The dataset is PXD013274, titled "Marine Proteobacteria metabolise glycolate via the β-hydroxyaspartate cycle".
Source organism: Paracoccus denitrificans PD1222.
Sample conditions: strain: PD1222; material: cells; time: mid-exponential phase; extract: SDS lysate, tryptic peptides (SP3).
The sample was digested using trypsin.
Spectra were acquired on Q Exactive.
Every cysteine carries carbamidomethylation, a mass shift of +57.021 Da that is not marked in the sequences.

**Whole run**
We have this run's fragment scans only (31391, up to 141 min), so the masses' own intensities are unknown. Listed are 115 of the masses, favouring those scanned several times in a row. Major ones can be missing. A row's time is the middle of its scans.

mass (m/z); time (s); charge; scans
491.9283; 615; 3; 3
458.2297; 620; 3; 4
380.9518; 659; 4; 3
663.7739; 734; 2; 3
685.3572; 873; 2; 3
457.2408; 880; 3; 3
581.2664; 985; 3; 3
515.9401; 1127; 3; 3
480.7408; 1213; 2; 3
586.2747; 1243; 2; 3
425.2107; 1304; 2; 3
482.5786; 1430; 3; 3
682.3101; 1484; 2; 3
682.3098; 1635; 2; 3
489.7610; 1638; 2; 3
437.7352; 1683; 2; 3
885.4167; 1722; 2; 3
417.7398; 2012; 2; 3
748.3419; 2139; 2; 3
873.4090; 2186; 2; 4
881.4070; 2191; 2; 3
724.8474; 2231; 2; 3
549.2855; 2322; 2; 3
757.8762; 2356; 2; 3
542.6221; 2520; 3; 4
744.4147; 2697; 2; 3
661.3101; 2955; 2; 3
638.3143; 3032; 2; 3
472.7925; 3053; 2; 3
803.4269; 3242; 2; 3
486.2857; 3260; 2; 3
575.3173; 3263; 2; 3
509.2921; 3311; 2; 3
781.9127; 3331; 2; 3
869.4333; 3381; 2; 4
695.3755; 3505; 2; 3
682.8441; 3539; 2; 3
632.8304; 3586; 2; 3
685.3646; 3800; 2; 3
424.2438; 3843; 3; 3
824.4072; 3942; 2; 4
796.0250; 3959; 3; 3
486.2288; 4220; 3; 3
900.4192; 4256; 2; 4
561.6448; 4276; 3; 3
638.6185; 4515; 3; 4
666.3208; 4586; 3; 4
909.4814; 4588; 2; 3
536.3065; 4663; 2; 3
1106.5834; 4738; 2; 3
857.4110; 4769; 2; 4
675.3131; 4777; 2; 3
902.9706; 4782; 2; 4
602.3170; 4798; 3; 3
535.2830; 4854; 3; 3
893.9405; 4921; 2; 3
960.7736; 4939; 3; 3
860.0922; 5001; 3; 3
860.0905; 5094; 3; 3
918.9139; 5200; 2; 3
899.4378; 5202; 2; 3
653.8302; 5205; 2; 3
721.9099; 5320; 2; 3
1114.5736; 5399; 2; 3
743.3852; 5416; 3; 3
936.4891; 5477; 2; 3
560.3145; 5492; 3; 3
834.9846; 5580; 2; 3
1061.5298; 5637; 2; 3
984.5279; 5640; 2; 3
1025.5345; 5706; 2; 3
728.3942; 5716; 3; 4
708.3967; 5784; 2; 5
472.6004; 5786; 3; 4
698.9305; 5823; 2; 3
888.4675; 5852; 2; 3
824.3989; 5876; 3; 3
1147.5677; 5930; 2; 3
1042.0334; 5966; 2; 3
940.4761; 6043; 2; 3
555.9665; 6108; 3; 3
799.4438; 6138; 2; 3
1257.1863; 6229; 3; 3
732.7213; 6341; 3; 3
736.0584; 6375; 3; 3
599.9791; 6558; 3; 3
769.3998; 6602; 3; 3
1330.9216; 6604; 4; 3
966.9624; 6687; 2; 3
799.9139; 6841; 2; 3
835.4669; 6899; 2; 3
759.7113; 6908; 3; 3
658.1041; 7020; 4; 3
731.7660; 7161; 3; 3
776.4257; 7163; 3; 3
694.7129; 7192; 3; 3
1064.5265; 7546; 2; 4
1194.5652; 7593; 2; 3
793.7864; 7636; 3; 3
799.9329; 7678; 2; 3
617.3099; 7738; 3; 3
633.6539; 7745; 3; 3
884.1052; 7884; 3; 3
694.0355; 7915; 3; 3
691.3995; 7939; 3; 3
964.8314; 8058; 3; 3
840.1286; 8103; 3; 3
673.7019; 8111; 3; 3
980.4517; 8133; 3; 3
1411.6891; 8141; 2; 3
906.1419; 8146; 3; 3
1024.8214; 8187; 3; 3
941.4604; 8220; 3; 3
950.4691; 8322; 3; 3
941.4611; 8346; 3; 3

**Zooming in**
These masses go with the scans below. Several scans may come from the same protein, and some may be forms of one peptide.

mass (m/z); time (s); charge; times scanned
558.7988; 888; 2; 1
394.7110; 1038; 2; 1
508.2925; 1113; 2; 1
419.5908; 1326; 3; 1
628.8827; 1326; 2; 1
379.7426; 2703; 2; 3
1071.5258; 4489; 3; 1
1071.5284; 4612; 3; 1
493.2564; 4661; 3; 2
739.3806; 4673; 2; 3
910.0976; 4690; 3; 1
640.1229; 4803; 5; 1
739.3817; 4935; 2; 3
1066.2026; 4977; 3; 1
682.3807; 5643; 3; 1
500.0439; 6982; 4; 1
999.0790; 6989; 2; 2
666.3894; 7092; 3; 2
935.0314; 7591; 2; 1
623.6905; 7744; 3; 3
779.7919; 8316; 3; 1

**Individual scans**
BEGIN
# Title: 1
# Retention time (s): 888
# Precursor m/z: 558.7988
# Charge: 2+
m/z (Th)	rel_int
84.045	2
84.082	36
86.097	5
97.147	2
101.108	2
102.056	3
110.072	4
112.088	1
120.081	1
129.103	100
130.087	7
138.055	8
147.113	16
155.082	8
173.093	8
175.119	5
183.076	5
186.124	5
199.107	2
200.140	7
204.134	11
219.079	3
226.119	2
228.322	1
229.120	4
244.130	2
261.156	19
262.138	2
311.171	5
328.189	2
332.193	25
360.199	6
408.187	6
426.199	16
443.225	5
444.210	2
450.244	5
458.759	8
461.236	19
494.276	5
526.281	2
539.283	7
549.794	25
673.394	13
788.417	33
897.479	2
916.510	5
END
Candidates, best first:
#1 EAKDLVEAGGK	0.99
From: Large ribosomal subunit protein bL12 (rplL, A1B014)
Peak labels: y_1-H2O 129.10 | immonium K-NH3 84.08 | y_8 788.42 | parent-H2O(2+) 549.79 | y_4 332.19 | y_5 461.24 | y_3 261.16 | y_1 147.11 | b_4-H2O 426.20 | y_7 673.39 | y_2 204.13 | a_2 173.09 | y_9(2+) 458.76 | int(AK) 200.14 | y_1-NH3 130.09 | b_5-H2O 539.28 | y_5-H2O 443.23 | y_9 916.51 | b_2-H2O 183.08 | y_10(2+) 494.28 | immonium L/I 86.10 | y_9-NH3(2+) 450.24 | b_3-H2O 311.17 | y_2-H2O 186.12 | int(DL) 229.12 | a_1 102.06 | y_3-NH3 244.13 | b_4 444.21 | y_7-H2O(2+) 328.19 | immonium E-H2O 84.05 | immonium K 101.11

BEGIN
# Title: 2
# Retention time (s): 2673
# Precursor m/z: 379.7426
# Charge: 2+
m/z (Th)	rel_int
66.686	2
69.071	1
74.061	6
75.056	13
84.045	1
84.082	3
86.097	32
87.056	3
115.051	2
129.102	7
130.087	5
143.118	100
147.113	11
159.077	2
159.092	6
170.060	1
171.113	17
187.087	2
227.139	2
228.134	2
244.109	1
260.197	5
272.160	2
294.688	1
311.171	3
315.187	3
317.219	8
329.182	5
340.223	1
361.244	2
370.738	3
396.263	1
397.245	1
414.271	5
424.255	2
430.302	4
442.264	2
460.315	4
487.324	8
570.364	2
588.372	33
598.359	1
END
Candidates, best first:
#1 GITGLGLK	0.99
From: Large ribosomal subunit protein bL12 (rplL, A1B014)
Peak labels: a_2 143.12 | y_6 588.37 | immonium L/I 86.10 | b_2 171.11 | y_1 147.11 | y_3 317.22 | y_5 487.32 | y_1-H2O 129.10 | immonium T 74.06 | b_4 329.18 | y_1-NH3 130.09 | a_5 414.27 | y_2 260.20 | y_4 430.30 | parent-H2O(2+) 370.74 | immonium K-NH3 84.08 | b_4-H2O 311.17 | b_3 272.16 | b_5 442.26 | int(GLG) 228.13 | int(TG) 159.08 | b_5-H2O 424.26 | y_6-H2O 570.36 | y_6(2+) 294.69

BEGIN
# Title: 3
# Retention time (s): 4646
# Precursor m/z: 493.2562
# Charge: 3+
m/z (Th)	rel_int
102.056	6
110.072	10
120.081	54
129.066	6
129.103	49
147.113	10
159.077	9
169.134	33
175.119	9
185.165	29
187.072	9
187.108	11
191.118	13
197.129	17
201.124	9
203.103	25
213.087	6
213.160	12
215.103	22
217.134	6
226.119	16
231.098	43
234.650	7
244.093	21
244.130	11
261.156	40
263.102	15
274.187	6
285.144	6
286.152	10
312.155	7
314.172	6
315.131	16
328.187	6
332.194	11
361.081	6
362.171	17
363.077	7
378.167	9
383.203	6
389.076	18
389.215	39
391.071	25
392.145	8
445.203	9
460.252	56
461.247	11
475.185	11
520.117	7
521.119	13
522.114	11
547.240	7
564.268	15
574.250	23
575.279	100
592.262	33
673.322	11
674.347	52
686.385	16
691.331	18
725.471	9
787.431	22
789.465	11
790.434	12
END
Candidates, best first:
#1 TEFDVVLVDAGANK	0.99
From: Large ribosomal subunit protein bL12 (rplL, A1B014)
Peak labels: y_6 575.28 | y_5 460.25 | immonium F 120.08 | y_7 674.35 | y_1-H2O 129.10 | b_2 231.10 | y_2 261.16 | y_4 389.22 | b_5 592.26 | int(VL-CO) 185.17 | a_2 203.10 | b_5-H2O 574.25 | y_8 787.43 | int(DV) 215.10 | int(DAG) 244.09 | b_6 691.33 | int(FDV) 362.17 | int(DAGA) 315.13 | a_5 564.27 | int(FD) 263.10 | int(VL) 213.16 | b_4-H2O 475.19 | y_3 332.19 | y_2-NH3 244.13 | b_6-H2O 673.32 | int(DV-CO) 187.11 | y_1 147.11 | int(DA-CO) 159.08 | b_3 378.17 | int(DA) 187.07 | int(EFD) 392.15 | int(LVD) 328.19 | immonium E 102.06 | int(AG) 129.07 | int(DVV) 314.17 | b_2-H2O 213.09

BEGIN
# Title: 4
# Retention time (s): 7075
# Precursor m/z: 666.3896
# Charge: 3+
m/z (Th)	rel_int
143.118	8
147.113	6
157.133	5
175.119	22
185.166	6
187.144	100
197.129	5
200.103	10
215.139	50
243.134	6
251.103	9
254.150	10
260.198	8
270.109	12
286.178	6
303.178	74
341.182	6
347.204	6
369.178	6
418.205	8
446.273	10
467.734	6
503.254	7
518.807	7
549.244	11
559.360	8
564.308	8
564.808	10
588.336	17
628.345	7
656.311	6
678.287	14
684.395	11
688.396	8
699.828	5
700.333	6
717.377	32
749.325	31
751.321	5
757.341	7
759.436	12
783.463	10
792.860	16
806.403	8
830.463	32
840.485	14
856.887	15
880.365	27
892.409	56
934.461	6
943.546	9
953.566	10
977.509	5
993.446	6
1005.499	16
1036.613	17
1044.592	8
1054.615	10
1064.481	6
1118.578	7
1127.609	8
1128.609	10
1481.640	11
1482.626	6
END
Candidates, best first:
#1 KLAEEIVGLTLLEAQELK	0.99
From: Large ribosomal subunit protein bL12 (rplL, A1B014)
Peak labels: y_7 830.46 | y_6 717.38 | b_10-H2O 1036.61 | y_5 588.34 | b_8 840.49 | b_6 684.40 | b_10 1054.62 | b_7 783.46 | b_9 953.57 | y_8 943.55 | y_9 1044.59 | y_2 260.20 | b_10-H2O(2+) 518.81 | y_1 147.11
Probably co-isolated: ADLDAGLIVPGDVAEIVATR, charge 3, m/z 665.70; its peaks: y_1 175.12 | y_3 347.20 | y_4 446.27 | y_5 559.36 | y_6 688.40 | y_7 759.44 | y_11 1127.61

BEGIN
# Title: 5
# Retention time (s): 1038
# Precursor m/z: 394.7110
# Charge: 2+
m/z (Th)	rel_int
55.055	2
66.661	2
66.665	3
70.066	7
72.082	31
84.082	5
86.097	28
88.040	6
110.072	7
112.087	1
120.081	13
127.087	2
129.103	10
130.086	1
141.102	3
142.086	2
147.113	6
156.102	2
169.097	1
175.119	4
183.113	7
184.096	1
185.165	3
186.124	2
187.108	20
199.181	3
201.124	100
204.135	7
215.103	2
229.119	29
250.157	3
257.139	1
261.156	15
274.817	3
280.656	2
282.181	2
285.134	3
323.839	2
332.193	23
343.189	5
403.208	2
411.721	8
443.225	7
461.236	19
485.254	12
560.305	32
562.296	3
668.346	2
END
Against scan 1, the neutral mass is about 328.18 Da lighter. Shared peaks include scan 1's y_1, y_2, y_3, y_4 and y_5.
Candidates, best first:
#1 DLVEAGGK	0.99
From: Large ribosomal subunit protein bL12 (rplL, A1B014)
Peak labels: a_2 201.12 | y_6 560.31 | immonium V 72.08 | b_2 229.12 | immonium L/I 86.10 | y_4 332.19 | y_2-NH3 187.11 | y_5 461.24 | y_3 261.16 | y_1-H2O 129.10 | y_2 204.14 | y_5-H2O 443.23 | a_1 88.04 | y_1 147.11 | immonium K-NH3 84.08 | y_2-H2O 186.12 | y_6(2+) 280.66 | y_1-NH3 130.09

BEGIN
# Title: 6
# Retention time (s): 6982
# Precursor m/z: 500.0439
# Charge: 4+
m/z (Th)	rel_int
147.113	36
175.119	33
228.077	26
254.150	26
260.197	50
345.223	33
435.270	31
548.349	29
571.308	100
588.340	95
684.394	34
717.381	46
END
The same neutral mass as scan 4, at another charge, but 2 min earlier. The peaks in common include that scan's b_6, y_1, y_2, y_5 and y_6.
Candidates, best first:
#1 KLAEEIVGLTLLEAQELK	0.90
From: Large ribosomal subunit protein bL12 (rplL, A1B014)
Peak labels: b_5 571.31 | y_5 588.34 | y_2 260.20 | y_6 717.38 | y_1 147.11 | b_6 684.39

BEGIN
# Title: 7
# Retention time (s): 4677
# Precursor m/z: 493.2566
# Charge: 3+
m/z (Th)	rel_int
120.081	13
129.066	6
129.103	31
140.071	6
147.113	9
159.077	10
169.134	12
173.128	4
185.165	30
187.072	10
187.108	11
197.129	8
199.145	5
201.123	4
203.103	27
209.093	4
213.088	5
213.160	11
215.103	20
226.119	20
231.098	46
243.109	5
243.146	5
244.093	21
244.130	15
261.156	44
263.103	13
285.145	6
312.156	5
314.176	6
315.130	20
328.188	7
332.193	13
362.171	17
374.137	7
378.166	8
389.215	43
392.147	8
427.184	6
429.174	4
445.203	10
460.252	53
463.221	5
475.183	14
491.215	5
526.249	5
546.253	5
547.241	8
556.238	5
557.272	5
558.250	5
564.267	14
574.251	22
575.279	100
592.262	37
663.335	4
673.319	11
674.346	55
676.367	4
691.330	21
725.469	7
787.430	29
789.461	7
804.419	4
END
The same precursor as scan 3. The peaks in common include scan 3's y_1, y_2, y_3, y_4, y_5, y_6, y_7 and y_8.
Candidates, best first:
#1 TEFDVVLVDAGANK	0.99
From: Large ribosomal subunit protein bL12 (rplL, A1B014)
Peak labels: y_6 575.28 | y_7 674.35 | y_5 460.25 | b_2 231.10 | y_2 261.16 | y_4 389.22 | b_5 592.26 | y_1-H2O 129.10 | int(VL-CO) 185.17 | y_8 787.43 | a_2 203.10 | b_5-H2O 574.25 | b_6 691.33 | int(DAG) 244.09 | int(DV) 215.10 | int(DAGA) 315.13 | int(FDV) 362.17 | y_2-NH3 244.13 | b_4-H2O 475.18 | a_5 564.27 | y_3 332.19 | int(FD) 263.10 | immonium F 120.08 | int(VL) 213.16 | b_6-H2O 673.32 | int(DV-CO) 187.11 | int(DA) 187.07 | int(DA-CO) 159.08 | y_1 147.11 | b_3 378.17 | int(EFD) 392.15 | int(EFD-H2O) 374.14 | int(LVD) 328.19 | int(AG) 129.07 | y_6-NH3 558.25 | y_2-H2O 243.15 | b_2-H2O 213.09 | int(GAN) 243.11 | int(EFDV) 491.22 | y_6-H2O 557.27 | int(VV) 199.15 | a_6 663.34 | b_7 804.42

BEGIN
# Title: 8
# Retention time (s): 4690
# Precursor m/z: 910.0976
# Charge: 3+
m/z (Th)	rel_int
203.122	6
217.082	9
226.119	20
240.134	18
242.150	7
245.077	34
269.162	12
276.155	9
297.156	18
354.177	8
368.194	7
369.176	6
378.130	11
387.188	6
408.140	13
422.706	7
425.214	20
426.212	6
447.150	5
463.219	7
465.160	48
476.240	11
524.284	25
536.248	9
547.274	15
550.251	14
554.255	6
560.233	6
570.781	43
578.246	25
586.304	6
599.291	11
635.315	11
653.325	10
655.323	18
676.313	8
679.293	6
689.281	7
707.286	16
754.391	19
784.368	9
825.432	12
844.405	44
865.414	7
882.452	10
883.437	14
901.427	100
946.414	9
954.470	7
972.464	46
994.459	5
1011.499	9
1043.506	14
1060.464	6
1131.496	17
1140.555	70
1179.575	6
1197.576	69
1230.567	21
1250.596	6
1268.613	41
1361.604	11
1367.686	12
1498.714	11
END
Candidates, best first:
#1 DEYGIEPAAGGAVMVAGPAAGPAEAAEEK	0.99
From: Large ribosomal subunit protein bL12 (rplL, A1B014)
Peak labels: y_9 901.43 | y_12 1140.56 | y_13 1197.58 | b_4 465.16 | y_10 972.46 | y_8 844.41 | y_12(2+) 570.78 | y_14 1268.61 | b_2 245.08 | b_5 578.25 | b_13 1230.57 | int(PAAGGA) 425.21 | int(AGP) 226.12 | int(PAAG) 297.16 | int(PAA) 240.13 | b_12 1131.50 | b_6 707.29 | y_5 547.27 | a_5 550.25 | y_11 1043.51 | b_3 408.14 | y_15 1367.69 | y_4 476.24 | y_13(2+) 599.29 | y_16 1498.71 | b_14 1361.60 | a_2 217.08 | y_23(2+) 1011.50 | b_9 946.41 | y_2 276.16 | y_6 676.31 | int(PAAGG) 354.18 | int(EYGI) 463.22 | y_8(2+) 422.71 | b_6-H2O 689.28 | y_14-H2O 1250.60 | int(EPAA) 369.18 | y_3-H2O 387.19 | a_6 679.29 | b_11 1060.46 | b_5-H2O 560.23 | y_13-H2O 1179.58 | b_4-H2O 447.15

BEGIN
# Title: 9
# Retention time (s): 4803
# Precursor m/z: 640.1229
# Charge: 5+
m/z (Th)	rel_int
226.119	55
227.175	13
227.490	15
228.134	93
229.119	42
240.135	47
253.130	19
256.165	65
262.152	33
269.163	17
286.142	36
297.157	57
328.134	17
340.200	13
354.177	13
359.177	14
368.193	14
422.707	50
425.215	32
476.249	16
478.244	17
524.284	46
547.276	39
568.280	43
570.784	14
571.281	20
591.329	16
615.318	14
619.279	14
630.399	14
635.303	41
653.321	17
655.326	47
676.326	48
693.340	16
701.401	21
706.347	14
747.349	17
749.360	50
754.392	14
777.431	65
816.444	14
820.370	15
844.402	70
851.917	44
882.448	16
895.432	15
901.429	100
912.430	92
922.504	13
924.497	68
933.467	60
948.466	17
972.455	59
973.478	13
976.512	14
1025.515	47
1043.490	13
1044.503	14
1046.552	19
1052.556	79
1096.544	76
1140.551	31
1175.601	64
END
Relative to scan 8, the neutral mass is about 468.31 Da heavier. Recurring here: scan 8's y_6, y_8, y_8(2+), y_9, y_10, y_11, y_12 and y_12(2+). Moved by the same mass: scan 8's b_4 to 933.47 (b_8 here), b_5 to 1046.55 (b_9 here), b_6 to 1175.60 (b_10 here).
Candidates, best first:
#1 NILKDEYGIEPAAGGAVMVAGPAAGPAEAAEEK	0.90
From: Large ribosomal subunit protein bL12 (rplL, A1B014)
Peak labels: y_9 901.43 | b_2 228.13 | y_8 844.40 | b_10 1175.60 | b_8 933.47 | y_10 972.46 | int(PAAG) 297.16 | int(AGP) 226.12 | y_8(2+) 422.71 | y_6 676.33 | int(PAA) 240.14 | y_5 547.28 | int(PAAGGA) 425.22 | y_12 1140.55 | y_12(2+) M+1 571.28 | b_9 1046.55 | y_7 747.35 | y_12(2+) 570.78 | int(GAVM) 359.18 | y_11 M+1 1044.50 | int(PAAGG) 354.18 | y_11 1043.49

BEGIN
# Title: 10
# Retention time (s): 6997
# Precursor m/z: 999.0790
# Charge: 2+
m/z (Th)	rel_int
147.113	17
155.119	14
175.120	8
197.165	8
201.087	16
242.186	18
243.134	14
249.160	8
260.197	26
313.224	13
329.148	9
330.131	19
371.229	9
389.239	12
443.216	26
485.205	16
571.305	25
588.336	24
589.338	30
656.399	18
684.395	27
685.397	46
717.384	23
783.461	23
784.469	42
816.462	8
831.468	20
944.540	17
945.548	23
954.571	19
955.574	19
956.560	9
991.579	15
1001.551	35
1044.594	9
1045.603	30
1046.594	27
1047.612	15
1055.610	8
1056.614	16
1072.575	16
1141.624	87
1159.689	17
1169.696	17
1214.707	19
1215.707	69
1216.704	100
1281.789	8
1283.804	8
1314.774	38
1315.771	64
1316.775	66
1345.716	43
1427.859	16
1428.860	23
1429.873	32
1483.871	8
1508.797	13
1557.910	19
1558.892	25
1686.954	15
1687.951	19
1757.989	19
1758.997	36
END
Same neutral mass as scan 6, at another charge and at about the same time. Recurring here: that scan's b_5, b_6, y_1, y_2, y_5 and y_6.
Candidates, best first:
#1 KLAEEIVGLTLLEAQELK	0.99
From: Large ribosomal subunit protein bL12 (rplL, A1B014)
Peak labels: b_6 684.40 | y_2 260.20 | b_5 571.31 | y_5 588.34 | y_6 717.38 | b_7 783.46 | y_11 1214.71 | a_6 656.40 | b_2 242.19 | y_1 147.11 | b_3 313.22 | y_3 389.24 | y_3-H2O 371.23 | y_9 1044.59

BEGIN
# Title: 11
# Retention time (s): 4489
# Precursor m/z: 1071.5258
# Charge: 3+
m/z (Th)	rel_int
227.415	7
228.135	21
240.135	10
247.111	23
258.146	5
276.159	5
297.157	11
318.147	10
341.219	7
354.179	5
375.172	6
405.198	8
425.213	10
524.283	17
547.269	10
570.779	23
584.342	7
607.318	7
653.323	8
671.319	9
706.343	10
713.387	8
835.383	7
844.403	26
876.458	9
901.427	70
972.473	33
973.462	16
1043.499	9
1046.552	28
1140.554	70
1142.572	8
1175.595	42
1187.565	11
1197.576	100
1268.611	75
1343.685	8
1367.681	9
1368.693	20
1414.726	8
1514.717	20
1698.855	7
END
Relative to scan 9, this peptide measures about 15.98 Da heavier. Shared peaks include that scan's b_10, y_5, y_8, y_9, y_10, y_11, y_12 and y_12(2+).
Candidates, best first:
#1 NILKDEYGIEPAAGGAVM[+15.9949]VAGPAAGPAEAAEEK	0.90
From: Large ribosomal subunit protein bL12 (rplL, A1B014)
Peak labels: y_13 1197.58 | y_14 1268.61 | y_9 901.43 | y_12 1140.55 | b_10 1175.60 | y_10 972.47 | b_9 1046.55 | y_8 844.40 | int(VM[+15.9949]) 247.11 | y_12(2+) 570.78 | b_2 228.14 | y_16 1514.72 | int(PAAG) 297.16 | int(PAAGGA) 425.21 | y_5 547.27 | int(AVM[+15.9949]) 318.15 | int(PAA) 240.14 | y_11 1043.50 | y_15 1367.68 | b_7 876.46 | y_3 405.20 | b_12 1343.69 | b_6 713.39 | b_13 1414.73 | b_17 1698.86 | b_3 341.22 | b_5 584.34 | int(GAVM[+15.9949]) 375.17 | y_2-H2O 258.15 | int(PAAGG) 354.18 | y_2 276.16

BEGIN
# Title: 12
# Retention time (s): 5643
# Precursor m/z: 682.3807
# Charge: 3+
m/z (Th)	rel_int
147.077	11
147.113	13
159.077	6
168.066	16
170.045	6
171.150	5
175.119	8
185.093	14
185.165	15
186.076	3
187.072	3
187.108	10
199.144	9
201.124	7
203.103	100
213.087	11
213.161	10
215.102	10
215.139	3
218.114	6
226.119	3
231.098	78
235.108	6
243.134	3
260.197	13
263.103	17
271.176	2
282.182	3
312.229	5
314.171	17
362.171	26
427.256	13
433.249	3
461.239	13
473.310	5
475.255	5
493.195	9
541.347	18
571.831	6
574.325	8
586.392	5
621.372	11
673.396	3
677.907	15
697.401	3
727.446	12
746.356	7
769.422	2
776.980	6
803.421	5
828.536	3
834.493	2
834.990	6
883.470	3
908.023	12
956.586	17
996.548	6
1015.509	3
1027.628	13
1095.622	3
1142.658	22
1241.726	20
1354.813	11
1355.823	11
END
Relative to scan 7, the neutral mass is about 567.37 Da heavier. The peaks in common include that scan's b_2 and y_1. Moved by the same mass: that scan's y_2 to 828.54 (y_7 here), y_4 to 956.59 (y_9 here), y_5 to 1027.63 (y_10 here), y_6 to 1142.66 (y_11 here), y_7 to 1241.73 (y_12 here).
Candidates, best first:
#1 TEFDVVLVDAGANKINVIK	0.99
From: Large ribosomal subunit protein bL12 (rplL, A1B014)
Peak labels: a_2 203.10 | b_2 231.10 | int(FDV) 362.17 | y_11 1142.66 | y_12 1241.73 | y_9 956.59 | int(FD) 263.10 | int(DVV) 314.17 | y_13(2+) 677.91 | int(VL-CO) 185.17 | y_10 1027.63 | int(FDVV) 461.24 | int(DVVL) 427.26 | y_1 147.11 | y_2 260.20 | y_14(2+) 727.45 | y_17(2+) 908.02 | y_13 M+1 1355.82 | b_2-H2O 213.09 | y_13 1354.81 | y_12(2+) 621.37 | int(VL) 213.16 | int(DV) 215.10 | int(DV-CO) 187.11 | int(VV) 199.14 | b_4 493.20 | int(DA-CO) 159.08 | int(FD-CO) 235.11 | y_15(2+) 776.98 | y_11(2+) 571.83 | y_5 586.39 | int(VV-CO) 171.15 | int(VVL) 312.23 | y_4 473.31 | int(DA) 187.07 | y_7 828.54 | y_16(2+) 834.49

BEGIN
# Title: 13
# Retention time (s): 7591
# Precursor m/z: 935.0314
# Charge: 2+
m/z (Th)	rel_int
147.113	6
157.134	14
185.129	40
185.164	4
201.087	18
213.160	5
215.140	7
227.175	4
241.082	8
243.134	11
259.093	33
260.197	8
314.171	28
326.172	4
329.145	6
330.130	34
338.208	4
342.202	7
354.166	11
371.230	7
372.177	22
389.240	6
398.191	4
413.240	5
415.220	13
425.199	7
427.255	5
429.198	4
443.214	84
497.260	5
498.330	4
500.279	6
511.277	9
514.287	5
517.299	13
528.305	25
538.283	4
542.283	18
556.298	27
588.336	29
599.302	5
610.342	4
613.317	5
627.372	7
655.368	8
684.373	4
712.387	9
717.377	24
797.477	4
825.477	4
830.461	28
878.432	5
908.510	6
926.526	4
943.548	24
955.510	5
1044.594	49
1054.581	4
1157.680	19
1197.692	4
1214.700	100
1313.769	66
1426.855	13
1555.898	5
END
Relative to scan 10, this peptide measures about 128.10 Da lighter. Shared peaks include that scan's y_1, y_2, y_3, y_5, y_6, y_9 and y_11. Shifted by that mass: that scan's b_3 to 185.13 (b_2 here), b_5 to 443.21 (b_4 here), b_6 to 556.30 (b_5 here), b_7 to 655.37 (b_6 here).
Candidates, best first:
#1 LAEEIVGLTLLEAQELK	0.99
From: Large ribosomal subunit protein bL12 (rplL, A1B014)
Peak labels: y_11 1214.70 | b_4 443.21 | y_12 1313.77 | y_9 1044.59 | b_2 185.13 | int(AEE) 330.13 | int(EE) 259.09 | y_5 588.34 | y_7 830.46 | b_3 314.17 | b_5 556.30 | a_5 528.31 | y_6 717.38 | y_8 943.55 | int(EEI) 372.18 | y_10 1157.68 | int(AE) 201.09 | a_2 157.13 | y_4 517.30 | a_4 415.22 | y_13 1426.86 | int(EEI-H2O) 354.17 | int(EI) 243.13 | b_7 712.39 | y_2 260.20 | int(EE-H2O) 241.08 | b_6 655.37 | int(LT) 215.14 | b_4-H2O 425.20 | y_3-H2O 371.23 | int(EIV) 342.20 | a_6 627.37 | b_9-H2O 908.51 | y_1 147.11 | int(EAQ) 329.15 | y_3 389.24 | y_14 1555.90 | int(IV) 213.16 | int(LLEA) 427.26 | y_9-NH3(2+) 514.29 | b_5-H2O 538.28 | int(LL) 227.18 | int(IV-CO) 185.16 | b_9 926.53 | a_8 797.48 | b_8 825.48

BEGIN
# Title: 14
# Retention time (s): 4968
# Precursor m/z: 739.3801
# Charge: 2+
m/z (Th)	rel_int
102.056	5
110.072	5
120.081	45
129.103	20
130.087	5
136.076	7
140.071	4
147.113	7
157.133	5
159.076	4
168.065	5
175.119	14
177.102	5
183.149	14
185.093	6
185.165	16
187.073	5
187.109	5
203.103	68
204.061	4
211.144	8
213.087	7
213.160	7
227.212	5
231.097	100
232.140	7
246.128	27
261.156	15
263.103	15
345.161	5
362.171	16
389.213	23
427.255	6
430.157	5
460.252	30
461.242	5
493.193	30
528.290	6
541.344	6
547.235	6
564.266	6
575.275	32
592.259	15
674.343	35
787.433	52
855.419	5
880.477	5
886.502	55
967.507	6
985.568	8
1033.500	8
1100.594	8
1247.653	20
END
The same neutral mass as scan 3, in a different charge state, but 5 min later. Shared peaks include that scan's b_5, y_1, y_2, y_4, y_5, y_6, y_7 and y_8.
Candidates, best first:
#1 TEFDVVLVDAGANK	0.99
From: Large ribosomal subunit protein bL12 (rplL, A1B014)
Peak labels: b_2 231.10 | a_2 203.10 | y_9 886.50 | y_8 787.43 | immonium F 120.08 | y_7 674.34 | y_6 575.28 | y_5 460.25 | b_4 493.19 | y_4 389.21 | y_12 1247.65 | y_1-H2O 129.10 | int(FDV) 362.17 | int(VL-CO) 185.17 | y_2 261.16 | int(FD) 263.10 | b_5 592.26 | y_10 985.57 | y_11 1100.59 | int(VL) 213.16 | b_2-H2O 213.09 | y_1 147.11 | a_5 564.27 | int(DVVL) 427.26 | y_1-NH3 130.09 | int(FDVV) 461.24 | immonium E 102.06 | int(DA) 187.07 | int(DA-CO) 159.08

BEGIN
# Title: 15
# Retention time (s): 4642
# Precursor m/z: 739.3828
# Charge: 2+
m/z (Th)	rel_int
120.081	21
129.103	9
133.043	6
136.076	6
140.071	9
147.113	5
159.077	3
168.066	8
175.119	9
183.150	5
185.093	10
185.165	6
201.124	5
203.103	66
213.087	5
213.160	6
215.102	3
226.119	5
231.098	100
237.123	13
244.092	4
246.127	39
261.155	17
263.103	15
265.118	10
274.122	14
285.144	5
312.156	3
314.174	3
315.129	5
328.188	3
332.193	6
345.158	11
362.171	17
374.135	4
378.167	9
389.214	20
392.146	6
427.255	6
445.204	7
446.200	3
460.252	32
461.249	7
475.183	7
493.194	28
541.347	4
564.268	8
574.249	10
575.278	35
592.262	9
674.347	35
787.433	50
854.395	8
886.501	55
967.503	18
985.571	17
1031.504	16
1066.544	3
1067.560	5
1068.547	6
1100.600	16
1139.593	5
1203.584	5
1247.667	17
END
The same neutral mass as scan 7, at another charge. The peaks in common include that scan's y_1, y_2, y_3, y_4, y_5, y_6, y_7 and y_8.
Candidates, best first:
#1 TEFDVVLVDAGANK	0.99
From: Large ribosomal subunit protein bL12 (rplL, A1B014)
Peak labels: b_2 231.10 | a_2 203.10 | y_9 886.50 | y_8 787.43 | y_7 674.35 | y_6 575.28 | y_5 460.25 | b_4 493.19 | immonium F 120.08 | y_4 389.21 | y_12 1247.67 | int(FDV) 362.17 | y_10 985.57 | y_2 261.16 | y_11 1100.60 | int(FD) 263.10 | b_5-H2O 574.25 | b_5 592.26 | y_1-H2O 129.10 | b_3 378.17 | a_5 564.27 | b_4-H2O 475.18 | int(DVVL) 427.26 | int(EFD) 392.15 | int(VL-CO) 185.17 | y_3 332.19 | int(VL) 213.16 | b_2-H2O 213.09 | y_1 147.11 | int(DAGA) 315.13 | int(EFD-H2O) 374.14 | int(DAG) 244.09 | int(DV) 215.10 | int(LVD) 328.19 | int(DVV) 314.17
Probably co-isolated: CIATPDM[+15.9949]MPLVGR, charge 2, m/z 738.85; its peaks: y_1 175.12 | b_2 274.12 | b_3 345.16 | y_5 541.35 | y_9 1031.50 | y_11 1203.58

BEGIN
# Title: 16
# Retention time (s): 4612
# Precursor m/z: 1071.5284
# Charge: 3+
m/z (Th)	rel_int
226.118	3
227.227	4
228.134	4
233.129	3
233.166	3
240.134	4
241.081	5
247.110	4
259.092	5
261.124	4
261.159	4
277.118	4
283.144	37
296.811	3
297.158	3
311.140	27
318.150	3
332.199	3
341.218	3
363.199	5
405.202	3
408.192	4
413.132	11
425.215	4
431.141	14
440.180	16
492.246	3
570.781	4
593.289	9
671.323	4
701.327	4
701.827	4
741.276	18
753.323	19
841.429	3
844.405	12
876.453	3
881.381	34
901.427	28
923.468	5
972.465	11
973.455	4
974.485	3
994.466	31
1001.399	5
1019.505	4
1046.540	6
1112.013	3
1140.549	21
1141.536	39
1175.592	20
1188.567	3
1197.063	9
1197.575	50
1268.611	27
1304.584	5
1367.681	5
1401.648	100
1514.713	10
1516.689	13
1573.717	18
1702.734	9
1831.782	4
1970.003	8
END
The same precursor as scan 11, but 2 min later. Shared peaks include scan 11's y_9, y_10, y_12, y_12(2+), y_13, y_14, y_15 and y_16.
Candidates, best first:
#1 NILKDEYGIEPAAGGAVM[+15.9949]VAGPAAGPAEAAEEK	0.90
From: Large ribosomal subunit protein bL12 (rplL, A1B014)
Peak labels: y_13 1197.58 | y_9 901.43 | y_14 1268.61 | y_12 1140.55 | b_10 1175.59 | y_8 844.41 | y_10 972.47 | y_16 1514.71 | y_15 1367.68 | y_12(2+) 570.78 | int(PAAGGA) 425.22 | int(PAA) 240.13 | y_23(2+) 1019.51 | b_2 228.13 | b_3 341.22 | y_3 405.20 | int(AVM[+15.9949]) 318.15 | b_17-NH3(2+) 841.43 | b_7 876.45 | int(PAAG) 297.16 | int(AGP) 226.12

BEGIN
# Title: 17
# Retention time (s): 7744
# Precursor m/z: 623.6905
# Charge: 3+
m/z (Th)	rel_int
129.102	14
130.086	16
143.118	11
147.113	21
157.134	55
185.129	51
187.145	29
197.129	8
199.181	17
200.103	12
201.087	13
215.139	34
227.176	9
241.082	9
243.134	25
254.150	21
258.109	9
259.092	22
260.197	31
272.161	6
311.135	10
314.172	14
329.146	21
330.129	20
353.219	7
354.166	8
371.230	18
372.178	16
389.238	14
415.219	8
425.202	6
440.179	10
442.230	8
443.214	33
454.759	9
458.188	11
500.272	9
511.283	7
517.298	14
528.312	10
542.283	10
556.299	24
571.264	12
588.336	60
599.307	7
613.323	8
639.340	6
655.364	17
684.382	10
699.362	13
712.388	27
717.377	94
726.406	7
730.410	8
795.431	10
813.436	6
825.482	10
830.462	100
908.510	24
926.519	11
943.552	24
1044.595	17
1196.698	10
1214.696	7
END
The same neutral mass as scan 13, at another charge, but 3 min later. Shared peaks include scan 13's y_3, y_4, y_5, y_6, y_7, y_8, y_9 and y_11.
Candidates, best first:
#1 LAEEIVGLTLLEAQELK	0.99
From: Large ribosomal subunit protein bL12 (rplL, A1B014)
Peak labels: y_7 830.46 | y_6 717.38 | y_5 588.34 | a_2 157.13 | b_2 185.13 | int(LT) 215.14 | b_4 443.21 | y_2 260.20 | int(LT-CO) 187.15 | b_7 712.39 | int(EI) 243.13 | b_9-H2O 908.51 | y_8 943.55 | b_5 556.30 | int(EE) 259.09 | int(EAQ) 329.15 | int(GLT-H2O) 254.15 | y_1 147.11 | int(AEE) 330.13 | y_3-H2O 371.23 | b_6 655.36 | int(LL-CO) 199.18 | y_9 1044.60 | y_1-NH3 130.09 | int(EEI) 372.18 | b_3 314.17 | y_3 389.24 | y_4 517.30 | y_1-H2O 129.10 | y_6-H2O 699.36 | int(AE) 201.09 | int(AQ) 200.10 | int(EAQE) 458.19 | b_9 926.52 | y_11-H2O 1196.70 | int(EAQ-H2O) 311.14 | int(EE-H2O) 241.08 | y_4-NH3 500.27 | int(LL) 227.18 | int(QE) 258.11 | int(EEI-H2O) 354.17 | int(LEAQ) 442.23 | int(LT-H2O) 197.13 | a_4 415.22 | y_11 1214.70 | b_4-H2O 425.20 | y_7-NH3 813.44 | int(GLT) 272.16

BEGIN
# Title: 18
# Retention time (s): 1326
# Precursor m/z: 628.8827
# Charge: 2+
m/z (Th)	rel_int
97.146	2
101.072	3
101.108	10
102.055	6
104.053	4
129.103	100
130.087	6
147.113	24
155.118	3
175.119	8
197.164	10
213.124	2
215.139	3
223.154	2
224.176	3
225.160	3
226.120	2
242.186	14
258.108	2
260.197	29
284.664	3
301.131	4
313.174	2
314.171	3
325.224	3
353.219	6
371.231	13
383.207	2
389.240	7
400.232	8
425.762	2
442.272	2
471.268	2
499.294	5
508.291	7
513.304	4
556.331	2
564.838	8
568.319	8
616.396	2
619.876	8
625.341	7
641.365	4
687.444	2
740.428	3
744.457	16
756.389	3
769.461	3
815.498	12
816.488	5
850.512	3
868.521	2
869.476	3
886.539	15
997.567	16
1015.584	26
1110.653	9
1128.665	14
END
Candidates, best first:
#1 KLEAAGAKVELK	0.99
From: Large ribosomal subunit protein bL12 (rplL, A1B014)
Peak labels: y_1-H2O 129.10 | y_2 260.20 | y_10 1015.58 | y_1 147.11 | y_7 744.46 | b_10 997.57 | y_9 886.54 | b_2 242.19 | y_11 1128.67 | b_3 371.23 | y_8 815.50 | a_1 101.11 | b_11 1110.65 | parent-H2O(2+) 619.88 | y_11(2+) 564.84 | y_3 389.24 | y_10(2+) 508.29 | immonium E 102.06 | b_3-H2O 353.22 | y_1-NH3 130.09 | b_10(2+) 499.29 | b_5 513.30 | b_7 641.37 | b_9-H2O 850.51 | b_2-H2O 224.18 | int(LEA) 314.17 | b_2-NH3 225.16 | b_8 769.46 | y_5 616.40 | b_9 868.52 | y_11-NH3(2+) 556.33 | y_6 687.44 | b_4 442.27 | b_9-H2O(2+) 425.76

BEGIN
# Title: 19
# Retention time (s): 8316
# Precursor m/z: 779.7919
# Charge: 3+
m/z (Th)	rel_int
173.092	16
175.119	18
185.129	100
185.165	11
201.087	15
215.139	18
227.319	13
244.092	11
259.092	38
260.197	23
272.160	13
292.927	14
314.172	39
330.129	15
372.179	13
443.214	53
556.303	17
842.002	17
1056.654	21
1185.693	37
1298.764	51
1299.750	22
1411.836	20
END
Relative to scan 17, this peptide measures about 468.30 Da heavier. Recurring here: scan 17's b_2, b_3, b_4, b_5 and y_2. Shifted by that mass: scan 17's y_5 to 1056.65 (y_9 here), y_6 to 1185.69 (y_10 here), y_7 to 1298.76 (y_11 here), y_8 to 1411.84 (y_12 here).
Candidates, best first:
#1 LAEEIVGLTLLEAQELKNILK	0.99
From: Large ribosomal subunit protein bL12 (rplL, A1B014)
Peak labels: b_2 185.13 | b_4 443.21 | y_11 1298.76 | b_3 314.17 | int(EE) 259.09 | y_10 1185.69 | y_2 260.20 | y_9 1056.65 | y_12 1411.84 | int(LT) 215.14 | y_15(2+) 842.00 | b_5 556.30 | int(AE-CO) 173.09 | int(AEE) 330.13 | int(AE) 201.09 | int(EEI) 372.18 | int(GLT) 272.16

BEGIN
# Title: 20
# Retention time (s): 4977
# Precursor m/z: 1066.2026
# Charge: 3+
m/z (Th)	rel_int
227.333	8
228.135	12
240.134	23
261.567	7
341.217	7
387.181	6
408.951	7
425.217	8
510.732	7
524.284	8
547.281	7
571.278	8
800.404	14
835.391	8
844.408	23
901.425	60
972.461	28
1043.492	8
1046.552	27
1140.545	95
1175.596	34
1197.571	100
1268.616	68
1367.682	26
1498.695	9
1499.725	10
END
The same neutral mass as scan 9, in a different charge state, but 3 min later. The peaks in common include scan 9's b_2, b_9, b_10, y_8, y_9, y_10, y_11 and y_12.
Candidates, best first:
#1 NILKDEYGIEPAAGGAVMVAGPAAGPAEAAEEK	0.90
From: Large ribosomal subunit protein bL12 (rplL, A1B014)
Peak labels: y_13 1197.57 | y_12 1140.55 | y_14 1268.62 | y_9 901.43 | b_10 1175.60 | y_10 972.46 | b_9 1046.55 | y_15 1367.68 | int(PAA) 240.13 | y_8 844.41 | b_16(2+) 800.40 | b_2 228.14 | y_11 1043.49 | int(PAAGGA) 425.22 | b_3 341.22 | y_3-H2O 387.18

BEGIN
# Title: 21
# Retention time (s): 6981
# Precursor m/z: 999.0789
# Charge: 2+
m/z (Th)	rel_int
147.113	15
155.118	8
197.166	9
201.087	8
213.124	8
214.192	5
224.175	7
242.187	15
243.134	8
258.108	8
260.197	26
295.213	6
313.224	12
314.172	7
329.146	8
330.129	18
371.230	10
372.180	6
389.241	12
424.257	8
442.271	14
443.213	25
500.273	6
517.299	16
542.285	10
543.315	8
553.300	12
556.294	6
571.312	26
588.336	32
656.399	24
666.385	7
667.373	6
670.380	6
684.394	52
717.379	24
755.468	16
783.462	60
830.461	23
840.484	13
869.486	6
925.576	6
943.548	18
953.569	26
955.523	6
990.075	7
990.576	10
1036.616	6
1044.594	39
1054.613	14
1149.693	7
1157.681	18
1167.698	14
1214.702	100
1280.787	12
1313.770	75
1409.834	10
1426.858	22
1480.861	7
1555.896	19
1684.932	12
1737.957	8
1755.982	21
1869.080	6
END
The same precursor as scan 10 and at about the same time. Shared peaks include that scan's b_7, y_1, y_2, y_3, y_5, y_6, y_9 and y_11.
Candidates, best first:
#1 KLAEEIVGLTLLEAQELK	0.99
From: Large ribosomal subunit protein bL12 (rplL, A1B014)
Peak labels: y_11 1214.70 | y_12 1313.77 | b_7 783.46 | b_6 684.39 | y_9 1044.59 | y_5 588.34 | b_5 571.31 | b_9 953.57 | y_2 260.20 | int(LAEE) 443.21 | a_6 656.40 | y_6 717.38 | y_7 830.46 | y_13 1426.86 | y_16 1755.98 | y_14 1555.90 | y_8 943.55 | int(AEE) 330.13 | y_10 1157.68 | a_7 755.47 | y_4 517.30 | b_2 242.19 | y_1 147.11 | b_11 1167.70 | b_4 442.27 | b_10 1054.61 | b_8 840.48 | b_3 313.22 | b_12 1280.79 | y_15 1684.93 | b_5-H2O 553.30 | y_3 389.24 | y_3-H2O 371.23 | parent-NH3(2+) 990.58 | b_13 1409.83 | b_4-H2O 424.26 | int(QE) 258.11 | a_5 543.32 | int(EAQ) 329.15 | b_16 1737.96 | int(EI) 243.13 | int(AE) 201.09 | parent-H2O(2+) 990.08 | b_6-H2O 666.39 | b_14 1480.86 | b_11-H2O 1149.69 | int(LAE) 314.17 | b_2-H2O 224.18 | y_4-NH3 500.27 | a_9 925.58 | b_3-H2O 295.21 | int(EEI) 372.18 | b_6-NH3 667.37 | b_16(2+) 869.49 | a_2 214.19

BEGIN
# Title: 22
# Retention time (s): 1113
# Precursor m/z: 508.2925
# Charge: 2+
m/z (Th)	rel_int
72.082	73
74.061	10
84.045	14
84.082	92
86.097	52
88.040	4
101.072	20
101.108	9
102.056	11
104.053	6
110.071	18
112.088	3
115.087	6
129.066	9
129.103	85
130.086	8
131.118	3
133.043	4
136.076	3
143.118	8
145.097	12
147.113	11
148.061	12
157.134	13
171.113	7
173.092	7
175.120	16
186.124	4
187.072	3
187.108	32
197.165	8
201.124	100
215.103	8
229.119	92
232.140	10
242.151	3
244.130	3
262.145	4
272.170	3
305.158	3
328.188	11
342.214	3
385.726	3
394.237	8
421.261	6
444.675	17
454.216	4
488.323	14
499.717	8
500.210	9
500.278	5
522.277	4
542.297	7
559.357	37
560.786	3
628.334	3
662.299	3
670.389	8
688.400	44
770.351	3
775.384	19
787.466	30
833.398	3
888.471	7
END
Compared with scan 5, this peptide measures about 227.16 Da heavier. Shared peaks include scan 5's b_2 and y_1. Shifted by that mass, divided by the ion's charge: that scan's y_3 to 488.32 (y_5 here), y_4 to 559.36 (y_6 here), y_5 to 688.40 (y_7 here), y_6 to 787.47 (y_8 here), y_6(2+) to 394.24 (y_8(2+) here).
Candidates, best first:
#1 DLVEAGGKVK	0.99
From: Large ribosomal subunit protein bL12 (rplL, A1B014)
Peak labels: a_2 201.12 | b_2 229.12 | immonium K-NH3 84.08 | y_1-H2O 129.10 | immonium V 72.08 | immonium L/I 86.10 | y_7 688.40 | y_6 559.36 | y_8 787.47 | int(AG-CO) 101.07 | y_5 488.32 | immonium E-H2O 84.05 | b_3 328.19 | immonium E 102.06 | y_1 147.11 | immonium K 101.11 | int(AG) 129.07 | y_8(2+) 394.24 | y_1-NH3 130.09 | y_7-H2O 670.39 | int(GK) 186.12 | a_1 88.04 | int(GGKV) 342.21 | y_8-NH3(2+) 385.73

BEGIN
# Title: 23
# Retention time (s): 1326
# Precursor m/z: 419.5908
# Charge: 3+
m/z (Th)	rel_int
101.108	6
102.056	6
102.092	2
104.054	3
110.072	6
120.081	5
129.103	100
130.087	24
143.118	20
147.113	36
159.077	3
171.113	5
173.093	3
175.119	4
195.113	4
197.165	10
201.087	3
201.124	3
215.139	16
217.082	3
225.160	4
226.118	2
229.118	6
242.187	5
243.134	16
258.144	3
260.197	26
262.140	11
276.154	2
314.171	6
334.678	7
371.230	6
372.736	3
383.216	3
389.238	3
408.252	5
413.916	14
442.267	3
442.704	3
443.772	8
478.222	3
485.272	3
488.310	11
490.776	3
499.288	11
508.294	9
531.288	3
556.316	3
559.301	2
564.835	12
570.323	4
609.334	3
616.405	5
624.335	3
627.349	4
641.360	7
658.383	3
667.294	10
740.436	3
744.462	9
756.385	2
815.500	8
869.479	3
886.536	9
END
The same neutral mass as scan 18, in a different charge state and at about the same time. Shared peaks include scan 18's y_2, y_3, y_5, y_7, y_8, y_9, y_10(2+) and y_11(2+).
Candidates, best first:
#1 KLEAAGAKVELK	0.99
From: Large ribosomal subunit protein bL12 (rplL, A1B014)
Peak labels: y_1-H2O 129.10 | y_1 147.11 | y_2 260.20 | y_1-NH3 130.09 | int(LE) 243.13 | int(LE-CO) 215.14 | parent-NH3(3+) 413.92 | y_11(2+) 564.84 | b_10(2+) 499.29 | y_4 488.31 | y_9 886.54 | y_7 744.46 | y_10(2+) 508.29 | y_8 815.50 | y_9(2+) 443.77 | b_7 641.36 | immonium E 102.06 | a_1 101.11 | int(VE) 229.12 | b_3 371.23 | int(LEA) 314.17 | b_2 242.19 | y_5 616.41 | y_8(2+) 408.25 | b_2-NH3 225.16 | b_6 570.32 | int(EA-CO) 173.09 | y_3 389.24 | y_7(2+) 372.74 | b_7-NH3 624.34 | int(VE-CO) 201.12 | b_4 442.27 | b_10-NH3(2+) 490.78 | int(EA) 201.09

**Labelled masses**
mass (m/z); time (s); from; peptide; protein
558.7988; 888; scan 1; EAKDLVEAGGK; rplL
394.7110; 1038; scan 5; DLVEAGGK; rplL
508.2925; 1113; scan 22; DLVEAGGKVK; rplL
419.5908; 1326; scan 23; KLEAAGAKVELK; rplL
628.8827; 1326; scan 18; KLEAAGAKVELK; rplL
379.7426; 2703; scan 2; GITGLGLK; rplL
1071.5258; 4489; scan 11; NILKDEYGIEPAAGGAVM[+15.9949]VAGPAAGPAEAAEEK; rplL
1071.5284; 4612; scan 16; NILKDEYGIEPAAGGAVM[+15.9949]VAGPAAGPAEAAEEK; rplL
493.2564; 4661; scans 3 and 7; TEFDVVLVDAGANK; rplL
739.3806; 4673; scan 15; TEFDVVLVDAGANK; rplL
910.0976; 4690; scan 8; DEYGIEPAAGGAVMVAGPAAGPAEAAEEK; rplL
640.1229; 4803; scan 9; NILKDEYGIEPAAGGAVMVAGPAAGPAEAAEEK; rplL
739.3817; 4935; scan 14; TEFDVVLVDAGANK; rplL
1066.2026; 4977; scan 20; NILKDEYGIEPAAGGAVMVAGPAAGPAEAAEEK; rplL
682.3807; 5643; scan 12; TEFDVVLVDAGANKINVIK; rplL
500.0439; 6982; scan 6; KLAEEIVGLTLLEAQELK; rplL
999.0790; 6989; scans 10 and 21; KLAEEIVGLTLLEAQELK; rplL
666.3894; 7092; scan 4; KLAEEIVGLTLLEAQELK; rplL
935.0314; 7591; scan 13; LAEEIVGLTLLEAQELK; rplL
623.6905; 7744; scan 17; LAEEIVGLTLLEAQELK; rplL
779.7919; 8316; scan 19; LAEEIVGLTLLEAQELKNILK; rplL

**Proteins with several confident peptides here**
- Scans 1, 2, 3, 4, 5, 6, 7, 8, 9, 10, 11, 12, 13, 14, 15, 16, 17, 18, 19, 20, 21, 22 and 23: 12 peptides of Large ribosomal subunit protein bL12 (rplL, A1B014). These scans cover residues 6-75, 79-99 and 113-124 of its 124 residues.